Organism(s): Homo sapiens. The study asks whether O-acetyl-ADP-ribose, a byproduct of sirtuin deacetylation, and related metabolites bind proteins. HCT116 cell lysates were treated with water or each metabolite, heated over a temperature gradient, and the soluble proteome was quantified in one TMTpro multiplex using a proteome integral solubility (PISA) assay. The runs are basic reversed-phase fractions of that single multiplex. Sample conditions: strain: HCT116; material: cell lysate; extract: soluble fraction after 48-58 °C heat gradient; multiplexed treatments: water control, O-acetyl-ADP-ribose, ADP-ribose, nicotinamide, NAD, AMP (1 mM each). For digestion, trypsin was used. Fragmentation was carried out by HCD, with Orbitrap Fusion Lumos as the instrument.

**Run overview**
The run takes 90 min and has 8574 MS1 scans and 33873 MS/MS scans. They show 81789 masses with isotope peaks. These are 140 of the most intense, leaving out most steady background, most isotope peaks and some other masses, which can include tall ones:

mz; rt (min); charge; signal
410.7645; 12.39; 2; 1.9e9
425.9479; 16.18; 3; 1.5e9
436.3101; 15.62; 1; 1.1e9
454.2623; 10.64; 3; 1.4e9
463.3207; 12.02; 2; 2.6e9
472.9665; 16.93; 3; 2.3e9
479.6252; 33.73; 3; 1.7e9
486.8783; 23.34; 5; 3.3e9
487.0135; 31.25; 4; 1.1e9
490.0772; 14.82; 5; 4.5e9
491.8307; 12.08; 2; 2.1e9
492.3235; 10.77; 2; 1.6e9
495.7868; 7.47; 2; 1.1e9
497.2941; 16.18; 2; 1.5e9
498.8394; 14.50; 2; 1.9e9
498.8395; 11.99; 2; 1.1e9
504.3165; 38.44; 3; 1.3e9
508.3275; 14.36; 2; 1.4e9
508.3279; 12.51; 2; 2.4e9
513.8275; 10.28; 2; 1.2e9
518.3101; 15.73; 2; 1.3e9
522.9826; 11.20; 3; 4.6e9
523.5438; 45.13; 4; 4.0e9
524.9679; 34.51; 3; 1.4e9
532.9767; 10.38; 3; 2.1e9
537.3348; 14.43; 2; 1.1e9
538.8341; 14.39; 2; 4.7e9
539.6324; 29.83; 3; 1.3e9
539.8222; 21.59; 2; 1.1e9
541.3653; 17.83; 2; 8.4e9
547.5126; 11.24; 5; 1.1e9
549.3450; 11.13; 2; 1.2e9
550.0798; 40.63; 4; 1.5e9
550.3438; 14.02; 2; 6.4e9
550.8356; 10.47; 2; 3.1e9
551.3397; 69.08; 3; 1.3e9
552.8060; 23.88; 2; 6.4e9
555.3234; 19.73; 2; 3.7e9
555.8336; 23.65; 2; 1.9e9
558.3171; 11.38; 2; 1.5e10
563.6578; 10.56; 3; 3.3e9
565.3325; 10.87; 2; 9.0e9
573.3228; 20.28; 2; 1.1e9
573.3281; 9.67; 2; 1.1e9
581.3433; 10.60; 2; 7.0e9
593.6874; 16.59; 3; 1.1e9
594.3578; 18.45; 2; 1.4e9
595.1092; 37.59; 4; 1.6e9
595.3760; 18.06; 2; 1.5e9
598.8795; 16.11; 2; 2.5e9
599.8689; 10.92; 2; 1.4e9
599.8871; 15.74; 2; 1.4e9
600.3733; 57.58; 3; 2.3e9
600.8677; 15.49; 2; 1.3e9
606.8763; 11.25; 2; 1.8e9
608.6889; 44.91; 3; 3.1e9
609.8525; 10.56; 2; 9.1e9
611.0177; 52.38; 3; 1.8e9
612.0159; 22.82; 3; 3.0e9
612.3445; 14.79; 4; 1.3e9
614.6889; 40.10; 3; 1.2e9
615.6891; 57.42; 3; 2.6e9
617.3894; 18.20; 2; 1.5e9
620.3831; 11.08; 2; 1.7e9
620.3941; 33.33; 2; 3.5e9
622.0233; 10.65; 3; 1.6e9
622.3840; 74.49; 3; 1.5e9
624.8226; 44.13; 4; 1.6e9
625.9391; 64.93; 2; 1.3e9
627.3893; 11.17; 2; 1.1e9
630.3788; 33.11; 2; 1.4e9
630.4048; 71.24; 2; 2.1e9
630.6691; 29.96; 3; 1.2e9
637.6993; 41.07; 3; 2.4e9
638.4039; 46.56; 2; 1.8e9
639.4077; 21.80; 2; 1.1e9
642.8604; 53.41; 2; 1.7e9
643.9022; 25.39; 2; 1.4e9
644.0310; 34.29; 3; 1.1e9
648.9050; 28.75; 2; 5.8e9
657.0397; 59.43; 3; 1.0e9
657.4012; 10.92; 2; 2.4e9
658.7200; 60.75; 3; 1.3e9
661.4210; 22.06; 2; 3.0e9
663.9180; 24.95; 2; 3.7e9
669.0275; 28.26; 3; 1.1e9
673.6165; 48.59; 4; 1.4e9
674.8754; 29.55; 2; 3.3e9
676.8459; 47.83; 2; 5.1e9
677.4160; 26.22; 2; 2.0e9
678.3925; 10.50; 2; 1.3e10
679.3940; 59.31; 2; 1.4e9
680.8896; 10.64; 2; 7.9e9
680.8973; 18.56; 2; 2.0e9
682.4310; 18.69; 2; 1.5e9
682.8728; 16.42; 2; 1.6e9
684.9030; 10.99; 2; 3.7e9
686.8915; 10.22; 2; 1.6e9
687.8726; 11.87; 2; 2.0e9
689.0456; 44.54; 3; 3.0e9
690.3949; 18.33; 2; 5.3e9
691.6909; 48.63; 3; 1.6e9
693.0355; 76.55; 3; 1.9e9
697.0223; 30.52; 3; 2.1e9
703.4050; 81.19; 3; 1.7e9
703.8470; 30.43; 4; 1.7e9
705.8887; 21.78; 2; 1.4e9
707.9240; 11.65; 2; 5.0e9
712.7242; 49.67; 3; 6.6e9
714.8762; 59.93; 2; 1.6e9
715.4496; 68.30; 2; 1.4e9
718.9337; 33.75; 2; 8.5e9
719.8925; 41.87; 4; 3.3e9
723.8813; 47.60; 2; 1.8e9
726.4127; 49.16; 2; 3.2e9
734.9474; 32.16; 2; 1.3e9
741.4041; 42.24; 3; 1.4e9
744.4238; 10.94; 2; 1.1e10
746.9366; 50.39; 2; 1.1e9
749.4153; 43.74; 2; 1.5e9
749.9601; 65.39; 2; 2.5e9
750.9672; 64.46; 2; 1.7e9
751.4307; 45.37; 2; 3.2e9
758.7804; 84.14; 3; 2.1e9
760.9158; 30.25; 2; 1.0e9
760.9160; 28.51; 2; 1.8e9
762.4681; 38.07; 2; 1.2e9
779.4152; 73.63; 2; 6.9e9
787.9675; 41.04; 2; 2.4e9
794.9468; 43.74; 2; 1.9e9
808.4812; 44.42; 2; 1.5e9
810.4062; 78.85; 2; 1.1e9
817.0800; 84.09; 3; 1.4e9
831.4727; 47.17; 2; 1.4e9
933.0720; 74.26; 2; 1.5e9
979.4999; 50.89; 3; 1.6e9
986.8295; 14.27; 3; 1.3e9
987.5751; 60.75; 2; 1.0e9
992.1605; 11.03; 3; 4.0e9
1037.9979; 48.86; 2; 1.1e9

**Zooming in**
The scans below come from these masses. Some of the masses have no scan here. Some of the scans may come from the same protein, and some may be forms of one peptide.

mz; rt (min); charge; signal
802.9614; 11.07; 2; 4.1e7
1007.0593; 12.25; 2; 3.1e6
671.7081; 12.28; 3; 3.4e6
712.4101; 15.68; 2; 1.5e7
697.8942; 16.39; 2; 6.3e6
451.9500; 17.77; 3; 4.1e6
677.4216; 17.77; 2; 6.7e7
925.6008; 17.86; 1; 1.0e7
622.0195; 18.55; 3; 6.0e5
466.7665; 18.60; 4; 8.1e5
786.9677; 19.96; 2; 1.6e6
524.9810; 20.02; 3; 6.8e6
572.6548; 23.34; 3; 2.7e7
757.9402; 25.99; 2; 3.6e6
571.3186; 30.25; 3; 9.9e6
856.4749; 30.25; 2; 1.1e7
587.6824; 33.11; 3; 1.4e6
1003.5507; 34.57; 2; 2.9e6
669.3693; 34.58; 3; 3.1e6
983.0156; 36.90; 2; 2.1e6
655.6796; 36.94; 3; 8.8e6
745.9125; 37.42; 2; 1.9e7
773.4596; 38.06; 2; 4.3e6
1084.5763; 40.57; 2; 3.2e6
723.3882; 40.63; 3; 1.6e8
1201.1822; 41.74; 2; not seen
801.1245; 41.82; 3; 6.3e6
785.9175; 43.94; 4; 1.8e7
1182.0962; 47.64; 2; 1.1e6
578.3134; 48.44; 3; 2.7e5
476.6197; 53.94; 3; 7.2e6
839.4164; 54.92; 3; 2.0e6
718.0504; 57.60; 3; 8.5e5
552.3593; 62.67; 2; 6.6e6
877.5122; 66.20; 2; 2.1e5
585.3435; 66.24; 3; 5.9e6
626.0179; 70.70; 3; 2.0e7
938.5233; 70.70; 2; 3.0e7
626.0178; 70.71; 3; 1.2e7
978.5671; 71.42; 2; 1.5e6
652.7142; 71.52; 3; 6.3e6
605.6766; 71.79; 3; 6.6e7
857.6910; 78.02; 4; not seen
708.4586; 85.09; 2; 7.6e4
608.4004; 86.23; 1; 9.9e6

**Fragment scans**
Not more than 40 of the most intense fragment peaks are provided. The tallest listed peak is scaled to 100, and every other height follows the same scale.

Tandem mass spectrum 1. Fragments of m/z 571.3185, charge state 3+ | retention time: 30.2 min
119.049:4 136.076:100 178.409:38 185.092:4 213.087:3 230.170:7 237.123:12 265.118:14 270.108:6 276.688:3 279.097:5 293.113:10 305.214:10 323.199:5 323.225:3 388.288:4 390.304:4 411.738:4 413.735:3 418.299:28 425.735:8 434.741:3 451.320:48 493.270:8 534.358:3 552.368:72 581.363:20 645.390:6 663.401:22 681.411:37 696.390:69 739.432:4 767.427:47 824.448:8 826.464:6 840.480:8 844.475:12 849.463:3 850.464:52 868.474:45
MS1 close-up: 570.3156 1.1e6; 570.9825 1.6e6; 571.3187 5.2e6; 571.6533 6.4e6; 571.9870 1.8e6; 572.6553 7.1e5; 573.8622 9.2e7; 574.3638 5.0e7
Identified fragments: {"y1 +K[+304.2071]": 451.32, "y2 +T": 552.37, "y2^2+": 276.69, "y3 +E": 681.41, "y4 +Y": 844.48, "b1 +[+304.2071]-L": 418.30, "b2 +Y": 581.36, "b3 +D": 696.39, "b4 +A": 767.43, "b5 +T": 868.47, "y2-H2O": 534.36, "y3-H2O": 663.40, "y4-H2O": 826.46, "y4-H2O^2+": 413.74, "b5-H2O": 850.46, "a1": 390.30, "a4": 739.43, "a5": 840.48, "TY-CO internal": 237.12, "TY internal": 265.12, "YD internal": 279.10, "YE internal": 293.11, "immonium Y": 136.08, "cleaved tag": 305.21}
Top candidate: [+304.2071]-LYDATYETK[+304.2071] 99%

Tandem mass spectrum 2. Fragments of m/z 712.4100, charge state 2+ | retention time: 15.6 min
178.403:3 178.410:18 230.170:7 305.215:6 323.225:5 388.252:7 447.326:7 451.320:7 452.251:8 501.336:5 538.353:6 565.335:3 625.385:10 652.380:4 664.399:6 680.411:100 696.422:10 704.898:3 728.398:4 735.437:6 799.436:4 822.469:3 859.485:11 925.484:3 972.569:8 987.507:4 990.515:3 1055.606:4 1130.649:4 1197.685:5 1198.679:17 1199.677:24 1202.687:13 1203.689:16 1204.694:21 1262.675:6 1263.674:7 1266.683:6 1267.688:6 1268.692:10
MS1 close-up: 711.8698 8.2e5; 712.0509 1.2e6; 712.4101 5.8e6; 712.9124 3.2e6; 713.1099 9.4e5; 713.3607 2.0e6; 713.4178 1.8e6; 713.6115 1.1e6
Identified fragments: {"y1 +K[+304.2071]": 451.32, "y2 +S": 538.35, "y3 +S": 625.39, "y4 +A": 696.42, "y5 +Y": 859.49, "y6 +I": 972.57, "b1 +[+304.2071]-M[+15.9949]": 452.25, "b2 +I": 565.34, "b3 +Y": 728.40, "b4 +A": 799.44, "b2-CH4SO": 501.34, "b3-CH4SO": 664.40, "b4-CH4SO": 735.44, "b5-CH4SO": 822.47, "precursor-CH4SO^2+": 680.41, "cleaved tag": 305.22}
Top candidate: [+304.2071]-M[+15.9949]IYASSK[+304.2071] 99%

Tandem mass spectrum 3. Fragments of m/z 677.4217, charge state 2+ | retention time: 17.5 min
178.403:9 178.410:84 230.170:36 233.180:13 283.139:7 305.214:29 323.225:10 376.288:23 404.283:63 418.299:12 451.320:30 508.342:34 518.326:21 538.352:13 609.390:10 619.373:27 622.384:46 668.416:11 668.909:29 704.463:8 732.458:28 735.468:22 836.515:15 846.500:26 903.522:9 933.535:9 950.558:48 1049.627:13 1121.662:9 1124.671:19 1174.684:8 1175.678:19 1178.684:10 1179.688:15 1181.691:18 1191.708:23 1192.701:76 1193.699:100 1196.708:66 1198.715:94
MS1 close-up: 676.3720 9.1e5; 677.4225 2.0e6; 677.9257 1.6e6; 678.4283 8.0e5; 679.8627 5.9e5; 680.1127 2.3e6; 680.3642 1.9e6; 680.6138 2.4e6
Identified fragments: {"y1 +K[+304.2071]": 451.32, "y2 +G": 508.34, "y3 +N": 622.38, "y4 +L": 735.47, "y5 +T": 836.52, "y6 +N": 950.56, "b1 +[+304.2071]-V": 404.28, "b2 +N": 518.33, "b3 +T": 619.37, "b4 +L": 732.46, "b5 +N": 846.50, "b6 +G": 903.52, "y6-NH3": 933.54, "a1": 376.29, "a4": 704.46, "precursor-H2O^2+": 668.42, "precursor-NH3^2+": 668.91, "cleaved tag": 305.21}
Top candidate: [+304.2071]-VNTLNGK[+304.2071] 99%

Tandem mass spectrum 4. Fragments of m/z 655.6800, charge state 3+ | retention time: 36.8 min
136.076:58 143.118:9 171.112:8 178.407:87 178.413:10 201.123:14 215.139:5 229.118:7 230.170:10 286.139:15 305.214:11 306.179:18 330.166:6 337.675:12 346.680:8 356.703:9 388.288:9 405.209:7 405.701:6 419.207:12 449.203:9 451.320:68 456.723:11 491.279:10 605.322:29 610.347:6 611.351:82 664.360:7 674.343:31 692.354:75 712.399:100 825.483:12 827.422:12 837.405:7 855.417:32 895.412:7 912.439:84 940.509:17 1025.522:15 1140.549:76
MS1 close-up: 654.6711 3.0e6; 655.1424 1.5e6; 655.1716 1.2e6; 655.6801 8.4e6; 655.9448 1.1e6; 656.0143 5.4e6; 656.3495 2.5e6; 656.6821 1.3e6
Identified fragments: {"y1 +K[+304.2071]": 451.32, "y2 +C[+57.0215]": 611.35, "y2^2+": 306.18, "y3 +T": 712.40, "y3^2+": 356.70, "y4 +I": 825.48, "y5 +D": 940.51, "b2 +[+304.2071]-GE": 491.28, "b3 +N": 605.32, "b4 +S": 692.35, "b5 +Y": 855.42, "b6 +G": 912.44, "b7 +L": 1025.52, "b8 +D": 1140.55, "b4-H2O": 674.34, "b5-H2O": 837.41, "b6-NH3": 895.41, "a4": 664.36, "a5": 827.42, "GL-CO internal": 143.12, "GL internal": 171.11, "LD-CO internal": 201.12, "IT internal": 215.14, "LD internal": 229.12, "GLD internal": 286.14, "DIT internal": 330.17, "YGLD internal": 449.20, "immonium Y": 136.08, "cleaved tag": 305.21}
Top candidate: [+304.2071]-GENSYGLDITC[+57.0215]K[+304.2071] 99%

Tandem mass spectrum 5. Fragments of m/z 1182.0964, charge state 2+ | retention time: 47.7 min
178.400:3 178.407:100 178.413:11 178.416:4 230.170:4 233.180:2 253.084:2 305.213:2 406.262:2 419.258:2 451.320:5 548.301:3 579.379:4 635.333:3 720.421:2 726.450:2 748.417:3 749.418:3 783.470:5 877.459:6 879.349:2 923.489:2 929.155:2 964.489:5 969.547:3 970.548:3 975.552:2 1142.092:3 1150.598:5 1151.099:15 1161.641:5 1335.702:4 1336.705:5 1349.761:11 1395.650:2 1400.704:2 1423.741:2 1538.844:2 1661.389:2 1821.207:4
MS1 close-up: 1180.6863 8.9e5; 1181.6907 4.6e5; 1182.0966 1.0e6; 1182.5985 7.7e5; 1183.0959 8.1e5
Identified fragments: {"y1 +K[+304.2071]": 451.32, "y2 +Q": 579.38, "y3 +F": 726.45, "y4 +G": 783.47, "y5 +W": 969.55, "b1 +[+304.2071]-N": 419.26, "b2 +E": 548.30, "b3 +S": 635.33, "b4 +L": 748.42, "b5 +E": 877.46, "b6 +S": 964.49, "y9-CH4SO": 1335.70, "a4": 720.42, "cleaved tag": 305.21, "y9-CH4SO isotope": 1336.71}
Top candidate: [+304.2071]-NESLESPM[+15.9949]GEWGFQK[+304.2071] 99%

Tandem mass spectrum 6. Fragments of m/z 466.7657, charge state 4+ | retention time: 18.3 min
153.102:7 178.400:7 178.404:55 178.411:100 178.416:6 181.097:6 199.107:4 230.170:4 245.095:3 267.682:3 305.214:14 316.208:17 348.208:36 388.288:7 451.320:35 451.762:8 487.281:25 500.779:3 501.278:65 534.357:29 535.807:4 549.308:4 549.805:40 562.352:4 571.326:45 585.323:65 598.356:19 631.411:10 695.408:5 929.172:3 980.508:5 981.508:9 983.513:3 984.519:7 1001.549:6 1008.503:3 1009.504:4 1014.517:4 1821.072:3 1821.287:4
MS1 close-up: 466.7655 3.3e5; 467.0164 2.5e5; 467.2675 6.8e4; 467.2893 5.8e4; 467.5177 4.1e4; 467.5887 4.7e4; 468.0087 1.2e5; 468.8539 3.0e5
Identified fragments: {"y1 +K[+304.2071]": 451.32, "y2 +M[+15.9949]": 598.36, "y3 +P": 695.41, "y3^2+": 348.21, "b6": 1001.55, "b6^2+": 501.28, "b7^2+ +P": 549.81, "b8^2+ +A": 585.32, "y2-CH4SO": 534.36, "y3-CH4SO": 631.41, "y3-CH4SO^2+": 316.21, "b6-NH3": 984.52, "PM[+15.9949] internal": 245.10, "cleaved tag": 305.21}
Top candidate: [+304.2071]-GRPWEAPAPM[+15.9949]K[+304.2071] 99%

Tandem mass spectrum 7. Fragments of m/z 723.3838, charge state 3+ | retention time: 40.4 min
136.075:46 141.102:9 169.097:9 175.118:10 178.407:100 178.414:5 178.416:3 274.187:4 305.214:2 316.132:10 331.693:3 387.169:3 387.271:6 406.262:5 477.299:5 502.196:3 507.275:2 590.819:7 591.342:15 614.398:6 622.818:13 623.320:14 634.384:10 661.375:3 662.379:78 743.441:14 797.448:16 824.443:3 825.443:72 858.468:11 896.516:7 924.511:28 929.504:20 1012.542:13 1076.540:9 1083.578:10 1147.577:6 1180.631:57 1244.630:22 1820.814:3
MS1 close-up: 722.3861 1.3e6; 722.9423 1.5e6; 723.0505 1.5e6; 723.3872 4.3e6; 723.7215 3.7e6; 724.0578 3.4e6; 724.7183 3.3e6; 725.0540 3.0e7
Identified fragments: {"y1 +R": 175.12, "y2 +V": 274.19, "y3 +I": 387.27, "y5 +NI": 614.40, "y6 +E": 743.44, "y7 +D": 858.47, "y8 +A": 929.50, "y9 +M[+15.9949]": 1076.54, "y10 +A": 1147.58, "y11 +P": 1244.63, "y11^2+": 622.82, "b1 +[+304.2071]-T": 406.26, "b2 +A": 477.30, "b4 +GG": 591.34, "b5 +A": 662.38, "b6 +Y": 825.44, "b7 +V": 924.51, "y9-CH4SO": 1012.54, "y10-CH4SO": 1083.58, "y11-CH4SO": 1180.63, "y11-CH4SO^2+": 590.82, "a5": 634.38, "a6": 797.45, "a7": 896.52, "PA-CO internal": 141.10, "PA internal": 169.10, "PAM[+15.9949] internal": 316.13, "PAM[+15.9949]A internal": 387.17, "PAM[+15.9949]AD internal": 502.20, "immonium Y": 136.08, "cleaved tag": 305.21, "y11^2+ isotope": 623.32}
Top candidate: [+304.2071]-TAGGAYVPAM[+15.9949]ADENIIVR 99%

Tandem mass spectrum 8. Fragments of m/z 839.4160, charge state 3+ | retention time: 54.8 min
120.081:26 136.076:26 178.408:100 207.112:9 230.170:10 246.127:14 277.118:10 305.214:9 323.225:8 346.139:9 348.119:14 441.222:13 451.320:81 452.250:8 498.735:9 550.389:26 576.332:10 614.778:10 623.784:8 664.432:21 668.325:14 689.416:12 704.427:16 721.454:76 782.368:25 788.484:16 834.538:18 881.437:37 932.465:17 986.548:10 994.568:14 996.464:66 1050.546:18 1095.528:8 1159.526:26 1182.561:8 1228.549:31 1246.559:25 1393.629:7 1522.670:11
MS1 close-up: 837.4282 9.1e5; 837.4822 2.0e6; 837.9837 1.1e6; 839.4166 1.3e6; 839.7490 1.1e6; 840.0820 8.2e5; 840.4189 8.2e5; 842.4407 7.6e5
Identified fragments: {"y1 +K[+304.2071]": 451.32, "y2 +V": 550.39, "y3 +N": 664.43, "y4 +G": 721.45, "y5 +I": 834.54, "y6 +C[+57.0215]": 994.57, "b1 +[+304.2071]-M[+15.9949]": 452.25, "b3 +TD": 668.33, "b5 +GG": 782.37, "b6 +V": 881.44, "b7 +D": 996.46, "b8 +Y": 1159.53, "b9 +S": 1246.56, "b10 +F": 1393.63, "b11 +E": 1522.67, "y4-NH3": 704.43, "b7-CH4SO": 932.47, "b8-CH4SO": 1095.53, "b9-CH4SO": 1182.56, "b9-H2O": 1228.55, "FE internal": 277.12, "immonium F": 120.08, "immonium Y": 136.08, "cleaved tag": 305.21}
Top candidate: [+304.2071]-M[+15.9949]TDGGVDYSFEC[+57.0215]IGNVK[+304.2071] 99%

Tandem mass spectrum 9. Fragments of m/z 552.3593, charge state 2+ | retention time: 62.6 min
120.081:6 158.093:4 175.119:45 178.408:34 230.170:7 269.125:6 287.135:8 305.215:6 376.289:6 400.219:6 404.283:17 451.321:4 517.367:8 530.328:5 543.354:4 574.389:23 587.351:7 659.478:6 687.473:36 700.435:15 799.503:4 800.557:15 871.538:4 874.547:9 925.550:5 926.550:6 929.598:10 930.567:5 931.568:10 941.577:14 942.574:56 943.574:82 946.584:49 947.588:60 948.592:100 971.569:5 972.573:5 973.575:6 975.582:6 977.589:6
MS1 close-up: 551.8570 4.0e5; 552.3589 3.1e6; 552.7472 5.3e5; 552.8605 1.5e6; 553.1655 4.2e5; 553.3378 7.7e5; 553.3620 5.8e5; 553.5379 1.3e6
Identified fragments: {"y1 +R": 175.12, "y4 +LLE": 530.33, "y5 +G": 587.35, "y6 +L": 700.44, "b1 +[+304.2071]-V": 404.28, "b2 +L": 517.37, "b3 +G": 574.39, "b4 +L": 687.47, "b5 +L": 800.56, "b6 +E": 929.60, "y1-NH3": 158.09, "y2-NH3": 287.14, "y3-NH3": 400.22, "a1": 376.29, "a4": 659.48, "precursor-H2O^2+": 543.35, "cleaved tag": 305.22}
Top candidate: [+304.2071]-VLGLLER 99%

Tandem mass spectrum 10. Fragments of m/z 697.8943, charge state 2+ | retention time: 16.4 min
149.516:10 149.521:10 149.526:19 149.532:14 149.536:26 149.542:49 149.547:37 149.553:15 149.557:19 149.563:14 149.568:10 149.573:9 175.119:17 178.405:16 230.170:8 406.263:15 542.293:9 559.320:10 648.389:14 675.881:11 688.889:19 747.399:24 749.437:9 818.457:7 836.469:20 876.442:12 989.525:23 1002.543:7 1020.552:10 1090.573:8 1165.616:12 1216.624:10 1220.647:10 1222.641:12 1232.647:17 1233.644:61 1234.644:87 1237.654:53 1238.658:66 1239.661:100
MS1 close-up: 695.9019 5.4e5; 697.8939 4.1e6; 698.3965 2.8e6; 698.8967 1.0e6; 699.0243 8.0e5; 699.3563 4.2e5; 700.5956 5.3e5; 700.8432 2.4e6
Identified fragments: {"y1 +R": 175.12, "y5": 559.32, "y7 +TS": 747.40, "y8 +E": 876.44, "y9 +I": 989.53, "b1 +[+304.2071]-T": 406.26, "b3 +IE": 648.39, "b4 +T": 749.44, "b5 +S": 836.47, "b7 +PS": 1020.55, "y5-NH3": 542.29, "b5-H2O": 818.46, "b7-H2O": 1002.54, "precursor-H2O^2+": 688.89}
Top candidate: [+304.2071]-TIETSPSLSR 99%

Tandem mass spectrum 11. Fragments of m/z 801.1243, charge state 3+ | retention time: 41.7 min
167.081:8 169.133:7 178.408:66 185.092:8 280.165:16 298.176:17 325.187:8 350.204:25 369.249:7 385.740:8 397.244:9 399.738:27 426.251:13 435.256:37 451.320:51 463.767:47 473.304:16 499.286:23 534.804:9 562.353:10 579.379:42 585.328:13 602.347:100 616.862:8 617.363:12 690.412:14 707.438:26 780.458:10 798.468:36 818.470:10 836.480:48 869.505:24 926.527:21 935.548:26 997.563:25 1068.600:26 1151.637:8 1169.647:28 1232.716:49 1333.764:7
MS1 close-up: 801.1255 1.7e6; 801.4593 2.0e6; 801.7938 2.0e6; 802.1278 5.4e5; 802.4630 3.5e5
Identified fragments: {"y1 +K[+304.2071]": 451.32, "y2 +Q": 579.38, "y3 +Q": 707.44, "y4 +E": 836.48, "y5 +V": 935.55, "y8 +PSL": 1232.72, "y8^2+": 616.86, "y9 +T": 1333.76, "b2 +[+304.2071]-PA": 473.30, "b3 +E": 602.35, "b5 +PV": 798.47, "b6 +A": 869.51, "b7 +G": 926.53, "b8 +A": 997.56, "b9 +A": 1068.60, "b10 +T": 1169.65, "y2-NH3": 562.35, "y3-NH3": 690.41, "y4-H2O": 818.47, "b5-H2O": 780.46, "b10-H2O": 1151.64, "PS-H2O internal": 167.08, "PS internal": 185.09, "PSL-H2O internal": 280.17, "PSL internal": 298.18, "PVAG internal": 325.19, "PSLV internal": 397.24}
Top candidate: [+304.2071]-PAEPVAGAATPSLVEQQK[+304.2071] 99%

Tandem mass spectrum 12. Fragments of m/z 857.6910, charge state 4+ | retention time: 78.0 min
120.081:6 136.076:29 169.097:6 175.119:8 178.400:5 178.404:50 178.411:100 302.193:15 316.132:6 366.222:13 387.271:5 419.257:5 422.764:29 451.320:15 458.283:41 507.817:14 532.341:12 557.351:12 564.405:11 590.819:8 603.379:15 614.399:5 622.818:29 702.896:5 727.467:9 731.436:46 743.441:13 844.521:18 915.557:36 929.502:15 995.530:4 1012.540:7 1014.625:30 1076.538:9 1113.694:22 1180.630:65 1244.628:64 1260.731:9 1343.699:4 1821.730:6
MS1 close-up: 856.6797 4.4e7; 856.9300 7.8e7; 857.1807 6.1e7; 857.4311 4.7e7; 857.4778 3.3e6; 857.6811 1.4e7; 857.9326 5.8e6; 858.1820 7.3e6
Compared with scan 7, this peptide measures about 1259.61 Da heavier. Shared peaks include that scan's y1, y3, y5, y6, y8, y9, y11 and y11^2+.
Identified fragments: {"y1 +R": 175.12, "y3 +IV": 387.27, "y5 +NI": 614.40, "y6 +E": 743.44, "y8 +AD": 929.50, "y9 +M[+15.9949]": 1076.54, "y11 +PA": 1244.63, "y11^2+": 622.82, "y12 +V": 1343.70, "b1 +[+304.2071]-N": 419.26, "b2 +I": 532.34, "b3 +A": 603.38, "b4 +Q": 731.44, "b5 +I": 844.52, "b6 +A": 915.56, "b7 +V": 1014.63, "b8 +V": 1113.69, "b9 +M[+15.9949]": 1260.73, "y9-CH4SO": 1012.54, "y11-CH4SO": 1180.63, "y11-CH4SO^2+": 590.82, "PA internal": 169.10, "PAM[+15.9949] internal": 316.13, "immonium Y": 136.08}
Top candidate: [+304.2071]-NIAQIAVVM[+15.9949]GSC[+57.0215]TAGGAYVPAM[+15.9949]ADENIIVR 99%

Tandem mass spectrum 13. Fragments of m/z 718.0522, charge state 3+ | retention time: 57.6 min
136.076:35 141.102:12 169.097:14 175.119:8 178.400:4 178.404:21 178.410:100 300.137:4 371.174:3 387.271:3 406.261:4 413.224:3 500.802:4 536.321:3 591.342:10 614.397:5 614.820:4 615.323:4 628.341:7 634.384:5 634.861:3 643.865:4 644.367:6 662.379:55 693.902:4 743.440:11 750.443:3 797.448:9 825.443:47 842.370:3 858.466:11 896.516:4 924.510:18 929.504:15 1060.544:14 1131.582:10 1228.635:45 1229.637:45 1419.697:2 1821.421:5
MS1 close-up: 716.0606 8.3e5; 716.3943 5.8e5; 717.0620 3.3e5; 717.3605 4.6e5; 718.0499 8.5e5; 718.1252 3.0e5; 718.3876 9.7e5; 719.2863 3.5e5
Relative to scan 7, the neutral mass is about 15.99 Da lighter. Recurring here: scan 7's b6, b7, y1, y3, y5, y6, y7 and y8. Shifted by that mass, divided by the ion's charge: that scan's y9 to 1060.54, y10 to 1131.58, y11 to 1228.64, y11^2+ to 614.82.
Identified fragments: {"y1 +R": 175.12, "y3 +IV": 387.27, "y5 +NI": 614.40, "y6 +E": 743.44, "y7 +D": 858.47, "y8 +A": 929.50, "y9 +M": 1060.54, "y10 +A": 1131.58, "y11 +P": 1228.64, "y11^2+": 614.82, "b1 +[+304.2071]-T": 406.26, "b4 +AGG": 591.34, "b5 +A": 662.38, "b6 +Y": 825.44, "b7 +V": 924.51, "b5-H2O": 644.37, "a5": 634.38, "a6": 797.45, "a7": 896.52, "PA-CO internal": 141.10, "PA internal": 169.10, "PAM internal": 300.14, "PAMA internal": 371.17, "immonium Y": 136.08, "y11^2+ isotope": 615.32, "y11 isotope": 1229.64}
Top candidate: [+304.2071]-TAGGAYVPAMADENIIVR 99%

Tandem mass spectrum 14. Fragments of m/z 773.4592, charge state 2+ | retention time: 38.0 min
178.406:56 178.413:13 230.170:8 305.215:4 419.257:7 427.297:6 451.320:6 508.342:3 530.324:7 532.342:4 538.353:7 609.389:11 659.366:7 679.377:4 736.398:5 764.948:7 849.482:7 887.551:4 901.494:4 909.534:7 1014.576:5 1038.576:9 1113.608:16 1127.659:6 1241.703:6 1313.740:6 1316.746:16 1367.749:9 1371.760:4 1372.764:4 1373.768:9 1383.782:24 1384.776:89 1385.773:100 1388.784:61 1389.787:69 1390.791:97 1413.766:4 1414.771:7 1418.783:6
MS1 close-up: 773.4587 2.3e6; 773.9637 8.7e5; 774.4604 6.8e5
Identified fragments: {"y1 +K[+304.2071]": 451.32, "y2 +G": 508.34, "y3 +E[+21.9819]": 659.37, "y5 +LE": 901.49, "y6 +I": 1014.58, "y7 +I": 1127.66, "b1 +[+304.2071]-N": 419.26, "b2 +I": 532.34, "b5 +ILE": 887.55, "b6 +E[+21.9819]": 1038.58, "precursor-NH3^2+": 764.95, "cleaved tag": 305.22}
Top candidate: [+304.2071]-NIILEEGK[+304.2071] and a sodium ion in place of a proton (+21.982 Da), position not fixed by the fragments 40%

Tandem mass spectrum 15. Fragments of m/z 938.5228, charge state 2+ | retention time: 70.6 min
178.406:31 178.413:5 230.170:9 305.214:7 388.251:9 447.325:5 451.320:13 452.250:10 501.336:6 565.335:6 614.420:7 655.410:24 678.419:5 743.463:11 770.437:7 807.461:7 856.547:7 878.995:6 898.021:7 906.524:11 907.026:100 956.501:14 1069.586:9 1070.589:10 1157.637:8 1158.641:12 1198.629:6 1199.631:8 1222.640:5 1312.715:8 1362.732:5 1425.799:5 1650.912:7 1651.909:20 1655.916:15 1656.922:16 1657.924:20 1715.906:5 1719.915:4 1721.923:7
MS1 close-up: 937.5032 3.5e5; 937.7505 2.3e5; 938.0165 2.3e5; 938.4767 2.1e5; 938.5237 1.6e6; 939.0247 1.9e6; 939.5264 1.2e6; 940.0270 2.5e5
Identified fragments: {"y1 +K[+304.2071]": 451.32, "y3 +GF": 655.41, "y4 +D": 770.44, "y6 +GE": 956.50, "y7 +L": 1069.59, "y8 +E": 1198.63, "b1 +[+304.2071]-M[+15.9949]": 452.25, "b2 +I": 565.34, "b3 +L": 678.42, "b4 +E": 807.46, "b2-CH4SO": 501.34, "b3-CH4SO": 614.42, "b4-CH4SO": 743.46, "b5-CH4SO": 856.55, "b8-CH4SO": 1157.64, "precursor-CH4SO^2+": 906.52, "cleaved tag": 305.21, "y7 isotope": 1070.59, "y8 isotope": 1199.63}
Top candidate: [+304.2071]-M[+15.9949]ILELGEDGFK[+304.2071] 99%

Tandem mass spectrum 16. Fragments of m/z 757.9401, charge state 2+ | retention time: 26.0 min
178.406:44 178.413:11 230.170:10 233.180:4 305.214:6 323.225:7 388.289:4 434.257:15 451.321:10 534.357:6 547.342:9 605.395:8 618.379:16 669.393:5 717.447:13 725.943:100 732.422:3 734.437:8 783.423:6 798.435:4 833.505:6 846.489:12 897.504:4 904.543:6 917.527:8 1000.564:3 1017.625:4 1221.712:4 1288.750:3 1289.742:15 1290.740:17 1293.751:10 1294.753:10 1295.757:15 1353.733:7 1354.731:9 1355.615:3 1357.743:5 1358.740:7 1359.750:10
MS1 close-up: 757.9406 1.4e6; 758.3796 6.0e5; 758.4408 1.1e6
Identified fragments: {"y1 +K[+304.2071]": 451.32, "y3 +AM[+15.9949]": 669.39, "y4 +E": 798.44, "y5 +V": 897.50, "b1 +[+304.2071]-E": 434.26, "b2 +L": 547.34, "b3 +A": 618.38, "b4 +V": 717.45, "b5 +E": 846.49, "b6 +A": 917.53, "y2-CH4SO": 534.36, "y3-CH4SO": 605.40, "y4-CH4SO": 734.44, "y5-CH4SO": 833.51, "y6-CH4SO": 904.54, "y7-CH4SO": 1017.63, "b7-CH4SO": 1000.56, "precursor-CH4SO^2+": 725.94, "cleaved tag": 305.21}
Top candidate: [+304.2071]-ELAVEAM[+15.9949]K[+304.2071] 99%

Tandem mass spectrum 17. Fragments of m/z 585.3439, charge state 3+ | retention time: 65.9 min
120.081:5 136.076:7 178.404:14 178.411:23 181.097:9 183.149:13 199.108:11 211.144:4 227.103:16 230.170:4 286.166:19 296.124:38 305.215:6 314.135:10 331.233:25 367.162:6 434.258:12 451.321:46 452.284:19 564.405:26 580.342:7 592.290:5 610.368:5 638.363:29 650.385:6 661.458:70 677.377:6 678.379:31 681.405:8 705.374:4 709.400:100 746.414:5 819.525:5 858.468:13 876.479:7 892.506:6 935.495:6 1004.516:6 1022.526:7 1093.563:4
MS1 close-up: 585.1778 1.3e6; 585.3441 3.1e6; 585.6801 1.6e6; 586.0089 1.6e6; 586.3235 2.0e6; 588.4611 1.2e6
Identified fragments: {"y1 +K[+304.2071]": 451.32, "y2 +L": 564.41, "y3 +P": 661.46, "y3^2+": 331.23, "y5 +SA": 819.53, "b1 +[+304.2071]-F": 452.28, "b2 +W": 638.36, "b3 +A": 709.40, "b5 +PE": 935.50, "b6 +S": 1022.53, "b7 +A": 1093.56, "b6-H2O": 1004.52, "a2": 610.37, "a3": 681.41, "PL-CO internal": 183.15, "PE-CO internal": 199.11, "PL internal": 211.14, "PE internal": 227.10, "PES-H2O internal": 296.12, "PES internal": 314.14, "immonium F": 120.08, "cleaved tag": 305.22}
Top candidate: [+304.2071]-FWAPESAPLK[+304.2071] 99%

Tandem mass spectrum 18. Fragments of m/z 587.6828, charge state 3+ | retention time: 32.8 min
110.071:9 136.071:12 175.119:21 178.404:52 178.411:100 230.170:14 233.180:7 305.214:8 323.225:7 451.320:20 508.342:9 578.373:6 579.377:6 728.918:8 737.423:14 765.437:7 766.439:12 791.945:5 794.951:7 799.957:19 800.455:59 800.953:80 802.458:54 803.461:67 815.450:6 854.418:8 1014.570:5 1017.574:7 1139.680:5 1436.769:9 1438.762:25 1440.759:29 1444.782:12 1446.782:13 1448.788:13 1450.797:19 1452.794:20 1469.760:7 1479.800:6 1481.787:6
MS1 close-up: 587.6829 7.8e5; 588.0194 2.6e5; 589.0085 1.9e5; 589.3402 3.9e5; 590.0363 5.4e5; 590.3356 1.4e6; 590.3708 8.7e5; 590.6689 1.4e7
Identified fragments: {"y1 +R": 175.12, "y7": 854.42, "b5^2+": 578.37, "b8^2+ +C[+57.0215]TG": 737.42, "b8-NH3^2+": 728.92, "cleaved tag": 305.21}
Top candidate: [+304.2071]-GK[+304.2071]ITFC[+57.0215]TGIR 90%

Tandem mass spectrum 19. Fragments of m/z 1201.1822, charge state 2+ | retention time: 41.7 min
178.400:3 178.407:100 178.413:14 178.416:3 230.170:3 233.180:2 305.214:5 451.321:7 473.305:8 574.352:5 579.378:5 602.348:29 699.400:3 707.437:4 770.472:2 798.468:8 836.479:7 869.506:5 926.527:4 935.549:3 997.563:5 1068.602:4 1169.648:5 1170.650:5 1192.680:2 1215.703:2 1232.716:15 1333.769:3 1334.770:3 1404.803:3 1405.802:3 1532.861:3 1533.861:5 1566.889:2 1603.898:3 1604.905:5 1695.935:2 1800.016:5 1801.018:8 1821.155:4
Same neutral mass as scan 11, at another charge and at about the same time. The peaks in common include that scan's b10, y1, y2, y3, y4, y5, y8 and y9.
Identified fragments: {"y1 +K[+304.2071]": 451.32, "y2 +Q": 579.38, "y3 +Q": 707.44, "y4 +E": 836.48, "y5 +V": 935.55, "y8 +PSL": 1232.72, "y9 +T": 1333.77, "y10 +A": 1404.80, "y12 +GA": 1532.86, "y13 +A": 1603.90, "y15 +PV": 1800.02, "b2 +[+304.2071]-PA": 473.31, "b3 +E": 602.35, "b4 +P": 699.40, "b5 +V": 798.47, "b6 +A": 869.51, "b7 +G": 926.53, "b8 +A": 997.56, "b9 +A": 1068.60, "b10 +T": 1169.65, "a3": 574.35, "a5": 770.47, "precursor-NH3^2+": 1192.68, "cleaved tag": 305.21, "b10 isotope": 1170.65, "y9 isotope": 1334.77, "y10 isotope": 1405.80, "y12 isotope": 1533.86, "y13 isotope": 1604.91, "y15 isotope": 1801.02}
Top candidate: [+304.2071]-PAEPVAGAATPSLVEQQK[+304.2071] 99%

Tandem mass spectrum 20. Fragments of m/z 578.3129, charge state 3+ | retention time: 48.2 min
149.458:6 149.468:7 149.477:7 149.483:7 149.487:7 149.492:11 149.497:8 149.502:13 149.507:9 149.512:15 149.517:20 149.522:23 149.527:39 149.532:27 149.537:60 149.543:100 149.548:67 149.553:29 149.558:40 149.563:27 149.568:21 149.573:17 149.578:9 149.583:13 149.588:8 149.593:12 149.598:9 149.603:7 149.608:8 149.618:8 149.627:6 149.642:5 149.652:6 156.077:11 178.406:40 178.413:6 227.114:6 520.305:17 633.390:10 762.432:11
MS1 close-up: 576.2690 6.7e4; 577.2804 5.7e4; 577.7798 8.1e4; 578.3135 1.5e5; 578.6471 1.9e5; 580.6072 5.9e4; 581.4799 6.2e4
Identified fragments: {"y1 +H": 156.08, "y2 +A": 227.11, "b2 +[+304.2071]-NT": 520.31, "b3 +I": 633.39, "b4 +E": 762.43}
Top candidate: [+304.2071]-NTIEM[+15.9949]QAITALAH 45%

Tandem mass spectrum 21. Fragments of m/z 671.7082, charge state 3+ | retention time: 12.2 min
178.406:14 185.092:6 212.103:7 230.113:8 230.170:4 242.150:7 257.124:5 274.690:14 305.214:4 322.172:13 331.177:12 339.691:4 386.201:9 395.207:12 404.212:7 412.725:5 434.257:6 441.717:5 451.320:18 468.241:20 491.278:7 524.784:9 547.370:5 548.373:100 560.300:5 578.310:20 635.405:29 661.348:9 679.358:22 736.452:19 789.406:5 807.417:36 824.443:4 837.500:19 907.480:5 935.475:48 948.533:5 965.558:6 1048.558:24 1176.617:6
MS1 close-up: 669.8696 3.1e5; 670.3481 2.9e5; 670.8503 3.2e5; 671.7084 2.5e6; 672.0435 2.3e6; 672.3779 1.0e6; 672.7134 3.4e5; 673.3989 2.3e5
Identified fragments: {"y1 +K[+304.2071]": 451.32, "y2 +P": 548.37, "y2^2+": 274.69, "y3 +S": 635.41, "y4 +T": 736.45, "y5 +T": 837.50, "y6 +Q": 965.56, "b1 +[+304.2071]-E": 434.26, "b2 +G": 491.28, "b3 +S": 578.31, "b4 +T": 679.36, "b5 +Q": 807.42, "b6 +Q": 935.48, "b7 +L": 1048.56, "b8 +Q": 1176.62, "y6-NH3": 948.53, "b3-H2O": 560.30, "b4-H2O": 661.35, "b5-H2O": 789.41, "a6": 907.48, "SP internal": 185.09, "TQ-H2O internal": 212.10, "TQ internal": 230.11, "QL internal": 242.15, "QQ internal": 257.12, "cleaved tag": 305.21}
Top candidate: [+304.2071]-EGSTQQLQTTSPK[+304.2071] 99%

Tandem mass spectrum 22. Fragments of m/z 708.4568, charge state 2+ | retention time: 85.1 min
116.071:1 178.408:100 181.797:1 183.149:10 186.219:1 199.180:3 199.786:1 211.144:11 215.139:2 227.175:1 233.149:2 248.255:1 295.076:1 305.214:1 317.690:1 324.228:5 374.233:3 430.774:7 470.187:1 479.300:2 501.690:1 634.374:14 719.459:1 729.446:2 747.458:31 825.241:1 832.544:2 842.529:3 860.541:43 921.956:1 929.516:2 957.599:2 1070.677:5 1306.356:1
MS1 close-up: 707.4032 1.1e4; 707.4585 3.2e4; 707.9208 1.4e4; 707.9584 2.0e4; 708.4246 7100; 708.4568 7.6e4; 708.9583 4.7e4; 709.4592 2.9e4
Identified fragments: {"y2 +LT": 233.15, "b3 +[+304.2071]-SLE": 634.37, "b4 +L": 747.46, "b5 +L": 860.54, "b6 +P": 957.60, "b7 +I": 1070.68, "y2-H2O": 215.14, "b4-H2O": 729.45, "b5-H2O": 842.53, "a4": 719.46, "a5": 832.54, "LLP internal": 324.23, "cleaved tag": 305.21}
Top candidate: [+304.2071]-SLELLPIILT 99%

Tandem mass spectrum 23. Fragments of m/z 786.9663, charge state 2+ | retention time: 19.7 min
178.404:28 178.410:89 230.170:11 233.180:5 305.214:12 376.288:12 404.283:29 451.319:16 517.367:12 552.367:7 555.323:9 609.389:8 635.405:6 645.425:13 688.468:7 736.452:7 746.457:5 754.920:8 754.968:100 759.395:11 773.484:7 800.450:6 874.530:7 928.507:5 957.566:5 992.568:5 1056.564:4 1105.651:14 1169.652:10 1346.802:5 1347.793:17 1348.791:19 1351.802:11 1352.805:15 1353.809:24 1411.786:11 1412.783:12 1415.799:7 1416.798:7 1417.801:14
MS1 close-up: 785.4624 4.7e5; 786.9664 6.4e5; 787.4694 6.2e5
Identified fragments: {"y1 +K[+304.2071]": 451.32, "y2 +T": 552.37, "y4 +TM[+15.9949]": 800.45, "y5 +Q": 928.51, "y6 +Q": 1056.56, "y7 +L": 1169.65, "b1 +[+304.2071]-V": 404.28, "b2 +L": 517.37, "b3 +Q": 645.43, "b4 +Q": 773.48, "b5 +T": 874.53, "y3-CH4SO": 635.41, "y4-CH4SO": 736.45, "y6-CH4SO": 992.57, "y7-CH4SO": 1105.65, "b6-CH4SO": 957.57, "a1": 376.29, "precursor-CH4SO^2+": 754.97, "cleaved tag": 305.21}
Top candidate: [+304.2071]-VLQQTM[+15.9949]TK[+304.2071] 99%

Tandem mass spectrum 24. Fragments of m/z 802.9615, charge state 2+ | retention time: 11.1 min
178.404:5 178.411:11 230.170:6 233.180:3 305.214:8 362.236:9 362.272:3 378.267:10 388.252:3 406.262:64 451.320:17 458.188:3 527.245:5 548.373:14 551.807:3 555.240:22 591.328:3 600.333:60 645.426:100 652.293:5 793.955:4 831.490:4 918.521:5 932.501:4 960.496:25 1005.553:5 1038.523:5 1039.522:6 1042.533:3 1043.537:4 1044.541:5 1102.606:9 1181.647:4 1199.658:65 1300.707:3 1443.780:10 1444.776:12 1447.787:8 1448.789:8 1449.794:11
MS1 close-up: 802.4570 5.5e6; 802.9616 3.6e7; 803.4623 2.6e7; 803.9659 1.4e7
Identified fragments: {"y1 +K[+304.2071]": 451.32, "y2 +P": 548.37, "y3 +P": 645.43, "y5 +GE": 831.49, "y6 +S": 918.52, "y7 +S": 1005.55, "y8 +P": 1102.61, "y8^2+": 551.81, "y9 +P": 1199.66, "y9^2+": 600.33, "b1 +[+304.2071]-T": 406.26, "b7": 960.50, "y9-H2O": 1181.65, "y9-H2O^2+": 591.33, "a1": 378.27, "a7": 932.50, "precursor-H2O^2+": 793.96, "PSSGE internal": 458.19, "PPSSGE internal": 555.24, "cleaved tag": 305.21}
Top candidate: [+304.2071]-TPPSSGEPPK[+304.2071] 99%

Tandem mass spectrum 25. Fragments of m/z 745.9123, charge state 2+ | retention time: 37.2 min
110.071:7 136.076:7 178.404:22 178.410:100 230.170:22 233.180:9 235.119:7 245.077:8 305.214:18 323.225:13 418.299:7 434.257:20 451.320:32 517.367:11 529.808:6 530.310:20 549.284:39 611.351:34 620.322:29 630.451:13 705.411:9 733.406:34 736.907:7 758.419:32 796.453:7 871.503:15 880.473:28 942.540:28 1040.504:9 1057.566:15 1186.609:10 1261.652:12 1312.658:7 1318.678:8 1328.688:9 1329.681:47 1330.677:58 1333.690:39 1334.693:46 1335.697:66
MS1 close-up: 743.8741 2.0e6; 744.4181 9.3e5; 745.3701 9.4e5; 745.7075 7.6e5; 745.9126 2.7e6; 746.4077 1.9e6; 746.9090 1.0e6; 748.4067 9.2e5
Identified fragments: {"y1 +K[+304.2071]": 451.32, "y2 +C[+57.0215]": 611.35, "y3 +F": 758.42, "y4 +L": 871.50, "y5 +A": 942.54, "y6 +D": 1057.57, "b1 +[+304.2071]-E": 434.26, "b2 +D": 549.28, "b3 +A": 620.32, "b4 +L": 733.41, "b5 +F": 880.47, "b6 +C[+57.0215]": 1040.50, "a4": 705.41, "precursor-H2O^2+": 736.91, "cleaved tag": 305.21}
Top candidate: [+304.2071]-EDALFC[+57.0215]K[+304.2071] 99%

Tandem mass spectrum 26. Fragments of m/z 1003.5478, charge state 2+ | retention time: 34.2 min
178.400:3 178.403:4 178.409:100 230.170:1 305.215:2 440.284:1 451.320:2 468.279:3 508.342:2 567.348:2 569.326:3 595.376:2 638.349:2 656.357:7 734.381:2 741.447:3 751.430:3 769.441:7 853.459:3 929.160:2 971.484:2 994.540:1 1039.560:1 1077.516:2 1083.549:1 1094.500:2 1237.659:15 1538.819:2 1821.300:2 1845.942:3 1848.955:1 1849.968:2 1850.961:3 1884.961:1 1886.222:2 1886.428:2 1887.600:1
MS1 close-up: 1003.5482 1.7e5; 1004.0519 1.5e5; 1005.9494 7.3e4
Identified fragments: {"y1 +K[+304.2071]": 451.32, "y2 +G": 508.34, "y3 +S": 595.38, "y5 +EE": 853.46, "y7 +SV": 1039.56, "y9 +PT": 1237.66, "y12 +TSI": 1538.82, "b1 +[+304.2071]-Y": 468.28, "b2 +T": 569.33, "b3 +S": 656.36, "b4 +I": 769.44, "b3-H2O": 638.35, "b4-H2O": 751.43, "a1": 440.28, "a4": 741.45, "precursor-H2O^2+": 994.54, "cleaved tag": 305.22}
Top candidate: [+304.2071]-YTSIPTSVEESGK[+304.2071] 99%

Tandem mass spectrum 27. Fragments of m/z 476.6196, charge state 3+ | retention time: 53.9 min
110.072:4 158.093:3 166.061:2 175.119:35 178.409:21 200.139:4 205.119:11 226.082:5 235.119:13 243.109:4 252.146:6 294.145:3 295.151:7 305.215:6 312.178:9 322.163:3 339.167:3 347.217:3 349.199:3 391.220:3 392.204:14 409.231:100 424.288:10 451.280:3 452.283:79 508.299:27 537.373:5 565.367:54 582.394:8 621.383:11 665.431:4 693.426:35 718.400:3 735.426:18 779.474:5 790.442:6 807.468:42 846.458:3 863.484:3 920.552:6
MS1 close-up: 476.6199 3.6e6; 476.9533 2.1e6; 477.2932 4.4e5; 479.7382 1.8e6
Identified fragments: {"y1 +R": 175.12, "y2 +H": 312.18, "y3 +P": 409.23, "y3^2+": 205.12, "y4 +V": 508.30, "y5 +L": 621.38, "y6 +N": 735.43, "y7 +Q": 863.48, "b1 +[+304.2071]-F": 452.28, "b2 +L": 565.37, "b3 +Q": 693.43, "b4 +N": 807.47, "b5 +L": 920.55, "y1-NH3": 158.09, "y2-NH3": 295.15, "y3-H2O": 391.22, "y3-NH3": 392.20, "y6-NH3": 718.40, "y7-NH3": 846.46, "b4-NH3": 790.44, "a1": 424.29, "a2": 537.37, "a3": 665.43, "a4": 779.47, "PH internal": 235.12, "QN internal": 243.11, "immonium H": 110.07, "cleaved tag": 305.22}
Top candidate: [+304.2071]-FLQNLVPHR 99%

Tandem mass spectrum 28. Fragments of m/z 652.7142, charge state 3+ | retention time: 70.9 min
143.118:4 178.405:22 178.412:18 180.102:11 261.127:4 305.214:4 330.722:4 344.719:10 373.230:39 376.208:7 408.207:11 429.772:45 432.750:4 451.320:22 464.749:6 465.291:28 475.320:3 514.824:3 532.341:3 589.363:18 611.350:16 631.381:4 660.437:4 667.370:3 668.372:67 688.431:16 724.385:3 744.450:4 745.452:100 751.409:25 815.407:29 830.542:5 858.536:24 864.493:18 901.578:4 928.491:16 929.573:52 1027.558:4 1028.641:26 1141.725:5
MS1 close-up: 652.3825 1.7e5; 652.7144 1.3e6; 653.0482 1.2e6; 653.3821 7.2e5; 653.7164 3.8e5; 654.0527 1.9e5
Identified fragments: {"y1 +K[+304.2071]": 451.32, "y2 +C[+57.0215]": 611.35, "y3 +G": 668.37, "y4 +M[+15.9949]": 815.41, "y4^2+": 408.21, "y5 +I": 928.49, "y5^2+": 464.75, "y6 +V": 1027.56, "b2 +[+304.2071]-GL": 475.32, "b3 +G": 532.34, "b4 +G": 589.36, "b5 +V": 688.43, "b6 +G": 745.45, "b7 +L": 858.54, "b8 +A": 929.57, "b9 +V": 1028.64, "b10 +I": 1141.73, "y4-CH4SO": 751.41, "y4-CH4SO^2+": 376.21, "y5-CH4SO": 864.49, "y5-CH4SO^2+": 432.75, "a5": 660.44, "a7": 830.54, "a8": 901.58, "precursor-CH4SO^3+": 631.38, "IM[+15.9949] internal": 261.13, "cleaved tag": 305.21}
Top candidate: [+304.2071]-GLGGVGLAVIM[+15.9949]GC[+57.0215]K[+304.2071] 99%

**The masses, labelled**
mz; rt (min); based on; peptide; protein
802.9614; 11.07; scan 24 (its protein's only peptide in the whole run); [+304.2071]-TPPSSGEPPK[+304.2071]; MAPT (rests on one peptide)
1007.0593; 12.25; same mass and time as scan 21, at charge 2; [+304.2071]-EGSTQQLQTTSPK[+304.2071]; RBM26
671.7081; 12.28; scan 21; [+304.2071]-EGSTQQLQTTSPK[+304.2071]; RBM26
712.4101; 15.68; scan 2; [+304.2071]-M[+15.9949]IYASSK[+304.2071]; CFL1 (or a close relative)
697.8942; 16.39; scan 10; [+304.2071]-TIETSPSLSR; FANCI
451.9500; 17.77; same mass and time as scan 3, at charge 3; [+304.2071]-VNTLNGK[+304.2071]; PSMD4 (or a close relative)
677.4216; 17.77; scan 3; [+304.2071]-VNTLNGK[+304.2071]; PSMD4 (or a close relative)
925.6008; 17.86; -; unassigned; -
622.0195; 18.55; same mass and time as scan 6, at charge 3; [+304.2071]-GRPWEAPAPM[+15.9949]K[+304.2071]; FBLIM1
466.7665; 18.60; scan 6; [+304.2071]-GRPWEAPAPM[+15.9949]K[+304.2071]; FBLIM1
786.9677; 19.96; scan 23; [+304.2071]-VLQQTM[+15.9949]TK[+304.2071]; MGME1
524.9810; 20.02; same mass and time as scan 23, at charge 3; [+304.2071]-VLQQTM[+15.9949]TK[+304.2071]; MGME1
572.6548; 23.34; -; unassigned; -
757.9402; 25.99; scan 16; [+304.2071]-ELAVEAM[+15.9949]K[+304.2071]; FBLIM1
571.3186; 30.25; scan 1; [+304.2071]-LYDATYETK[+304.2071]; CFL1 (or a close relative)
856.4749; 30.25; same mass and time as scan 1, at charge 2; [+304.2071]-LYDATYETK[+304.2071]; CFL1 (or a close relative)
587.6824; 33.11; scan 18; [+304.2071]-GK[+304.2071]ITFC[+57.0215]TGIR; PSMD4
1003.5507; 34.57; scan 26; [+304.2071]-YTSIPTSVEESGK[+304.2071]; FANCI
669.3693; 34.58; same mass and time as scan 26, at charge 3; [+304.2071]-YTSIPTSVEESGK[+304.2071]; FANCI
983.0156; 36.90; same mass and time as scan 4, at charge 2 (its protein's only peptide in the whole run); [+304.2071]-GENSYGLDITC[+57.0215]K[+304.2071]; MTM1 (rests on one peptide)
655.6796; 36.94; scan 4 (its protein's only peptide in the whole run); [+304.2071]-GENSYGLDITC[+57.0215]K[+304.2071]; MTM1 (rests on one peptide)
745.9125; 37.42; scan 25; [+304.2071]-EDALFC[+57.0215]K[+304.2071]; FANCI
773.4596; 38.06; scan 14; [+304.2071]-NIILEEGK[+304.2071] + a sodium ion in place of a proton (+21.982 Da) (site open) (only a guess); CFL1, if the peptide is right
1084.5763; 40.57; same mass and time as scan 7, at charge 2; [+304.2071]-TAGGAYVPAM[+15.9949]ADENIIVR; MCCC2
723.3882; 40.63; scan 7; [+304.2071]-TAGGAYVPAM[+15.9949]ADENIIVR; MCCC2
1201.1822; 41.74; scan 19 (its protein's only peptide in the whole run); [+304.2071]-PAEPVAGAATPSLVEQQK[+304.2071]; DIDO1 (rests on one peptide)
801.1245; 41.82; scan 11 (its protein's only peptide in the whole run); [+304.2071]-PAEPVAGAATPSLVEQQK[+304.2071]; DIDO1 (rests on one peptide)
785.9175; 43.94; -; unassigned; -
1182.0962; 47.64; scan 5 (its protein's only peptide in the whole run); [+304.2071]-NESLESPM[+15.9949]GEWGFQK[+304.2071]; STBD1 (rests on one peptide)
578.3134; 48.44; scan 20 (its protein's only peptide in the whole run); [+304.2071]-NTIEM[+15.9949]QAITALAH (only a guess); GTPBP4, if the peptide is right (rests on one peptide)
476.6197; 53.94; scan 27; [+304.2071]-FLQNLVPHR; FANCI
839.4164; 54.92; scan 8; [+304.2071]-M[+15.9949]TDGGVDYSFEC[+57.0215]IGNVK[+304.2071]; ADH5
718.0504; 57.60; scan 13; [+304.2071]-TAGGAYVPAMADENIIVR; MCCC2
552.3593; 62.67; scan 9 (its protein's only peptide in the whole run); [+304.2071]-VLGLLER; EARS2 (rests on one peptide)
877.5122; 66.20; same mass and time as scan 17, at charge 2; [+304.2071]-FWAPESAPLK[+304.2071]; CFL1 (or a close relative)
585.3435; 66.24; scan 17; [+304.2071]-FWAPESAPLK[+304.2071]; CFL1 (or a close relative)
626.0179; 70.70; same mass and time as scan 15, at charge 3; [+304.2071]-M[+15.9949]ILELGEDGFK[+304.2071]; MGME1
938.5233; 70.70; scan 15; [+304.2071]-M[+15.9949]ILELGEDGFK[+304.2071]; MGME1
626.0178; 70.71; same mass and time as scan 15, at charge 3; [+304.2071]-M[+15.9949]ILELGEDGFK[+304.2071]; MGME1
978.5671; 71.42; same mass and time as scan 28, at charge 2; [+304.2071]-GLGGVGLAVIM[+15.9949]GC[+57.0215]K[+304.2071]; ADH5
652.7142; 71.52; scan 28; [+304.2071]-GLGGVGLAVIM[+15.9949]GC[+57.0215]K[+304.2071]; ADH5
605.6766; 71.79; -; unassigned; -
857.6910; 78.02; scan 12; [+304.2071]-NIAQIAVVM[+15.9949]GSC[+57.0215]TAGGAYVPAM[+15.9949]ADENIIVR; MCCC2
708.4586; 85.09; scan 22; [+304.2071]-SLELLPIILT; FANCI
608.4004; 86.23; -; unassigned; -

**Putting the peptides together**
- Scans 1, 2 and 17: 3 peptides of Cofilin-1 (CFL1, P23528). These scans cover residues 84-92, 103-112 and 115-121 of its 166 residues. Each could also come from a close relative. Scan 14 may belong here too.
- Scans 3 and 18: 2 peptides of 26S proteasome non-ATPase regulatory subunit 4 (PSMD4, P55036). These scans cover residues 82-91 and 157-163 of its 377 residues. 1 of the peptides could also come from a close relative.
- Scans 6 and 16: 2 peptides of Filamin-binding LIM protein 1 (FBLIM1, Q8WUP2). These scans cover residues 40-50 and 194-201 of its 373 residues.
- Scans 7, 12 and 13: 2 peptides of Methylcrotonoyl-CoA carboxylase beta chain, mitochondrial (MCCC2, Q9HCC0). These scans cover residues 205-234 of its 563 residues.
- Scans 8 and 28: 2 peptides of Alcohol dehydrogenase class-3 (ADH5, P11766). These scans cover residues 199-212 and 257-273 of its 374 residues.
- Scans 10, 22, 25, 26 and 27: 5 peptides of Fanconi anemia group I protein (FANCI, Q9NVI1). These scans cover residues 126-135, 349-357, 403-412, 885-897 and 1020-1026 of its 1328 residues.
- Scans 15 and 23: 2 peptides of Mitochondrial genome maintenance exonuclease 1 (MGME1, Q9BQP7). These scans cover residues 136-143 and 156-166 of its 344 residues.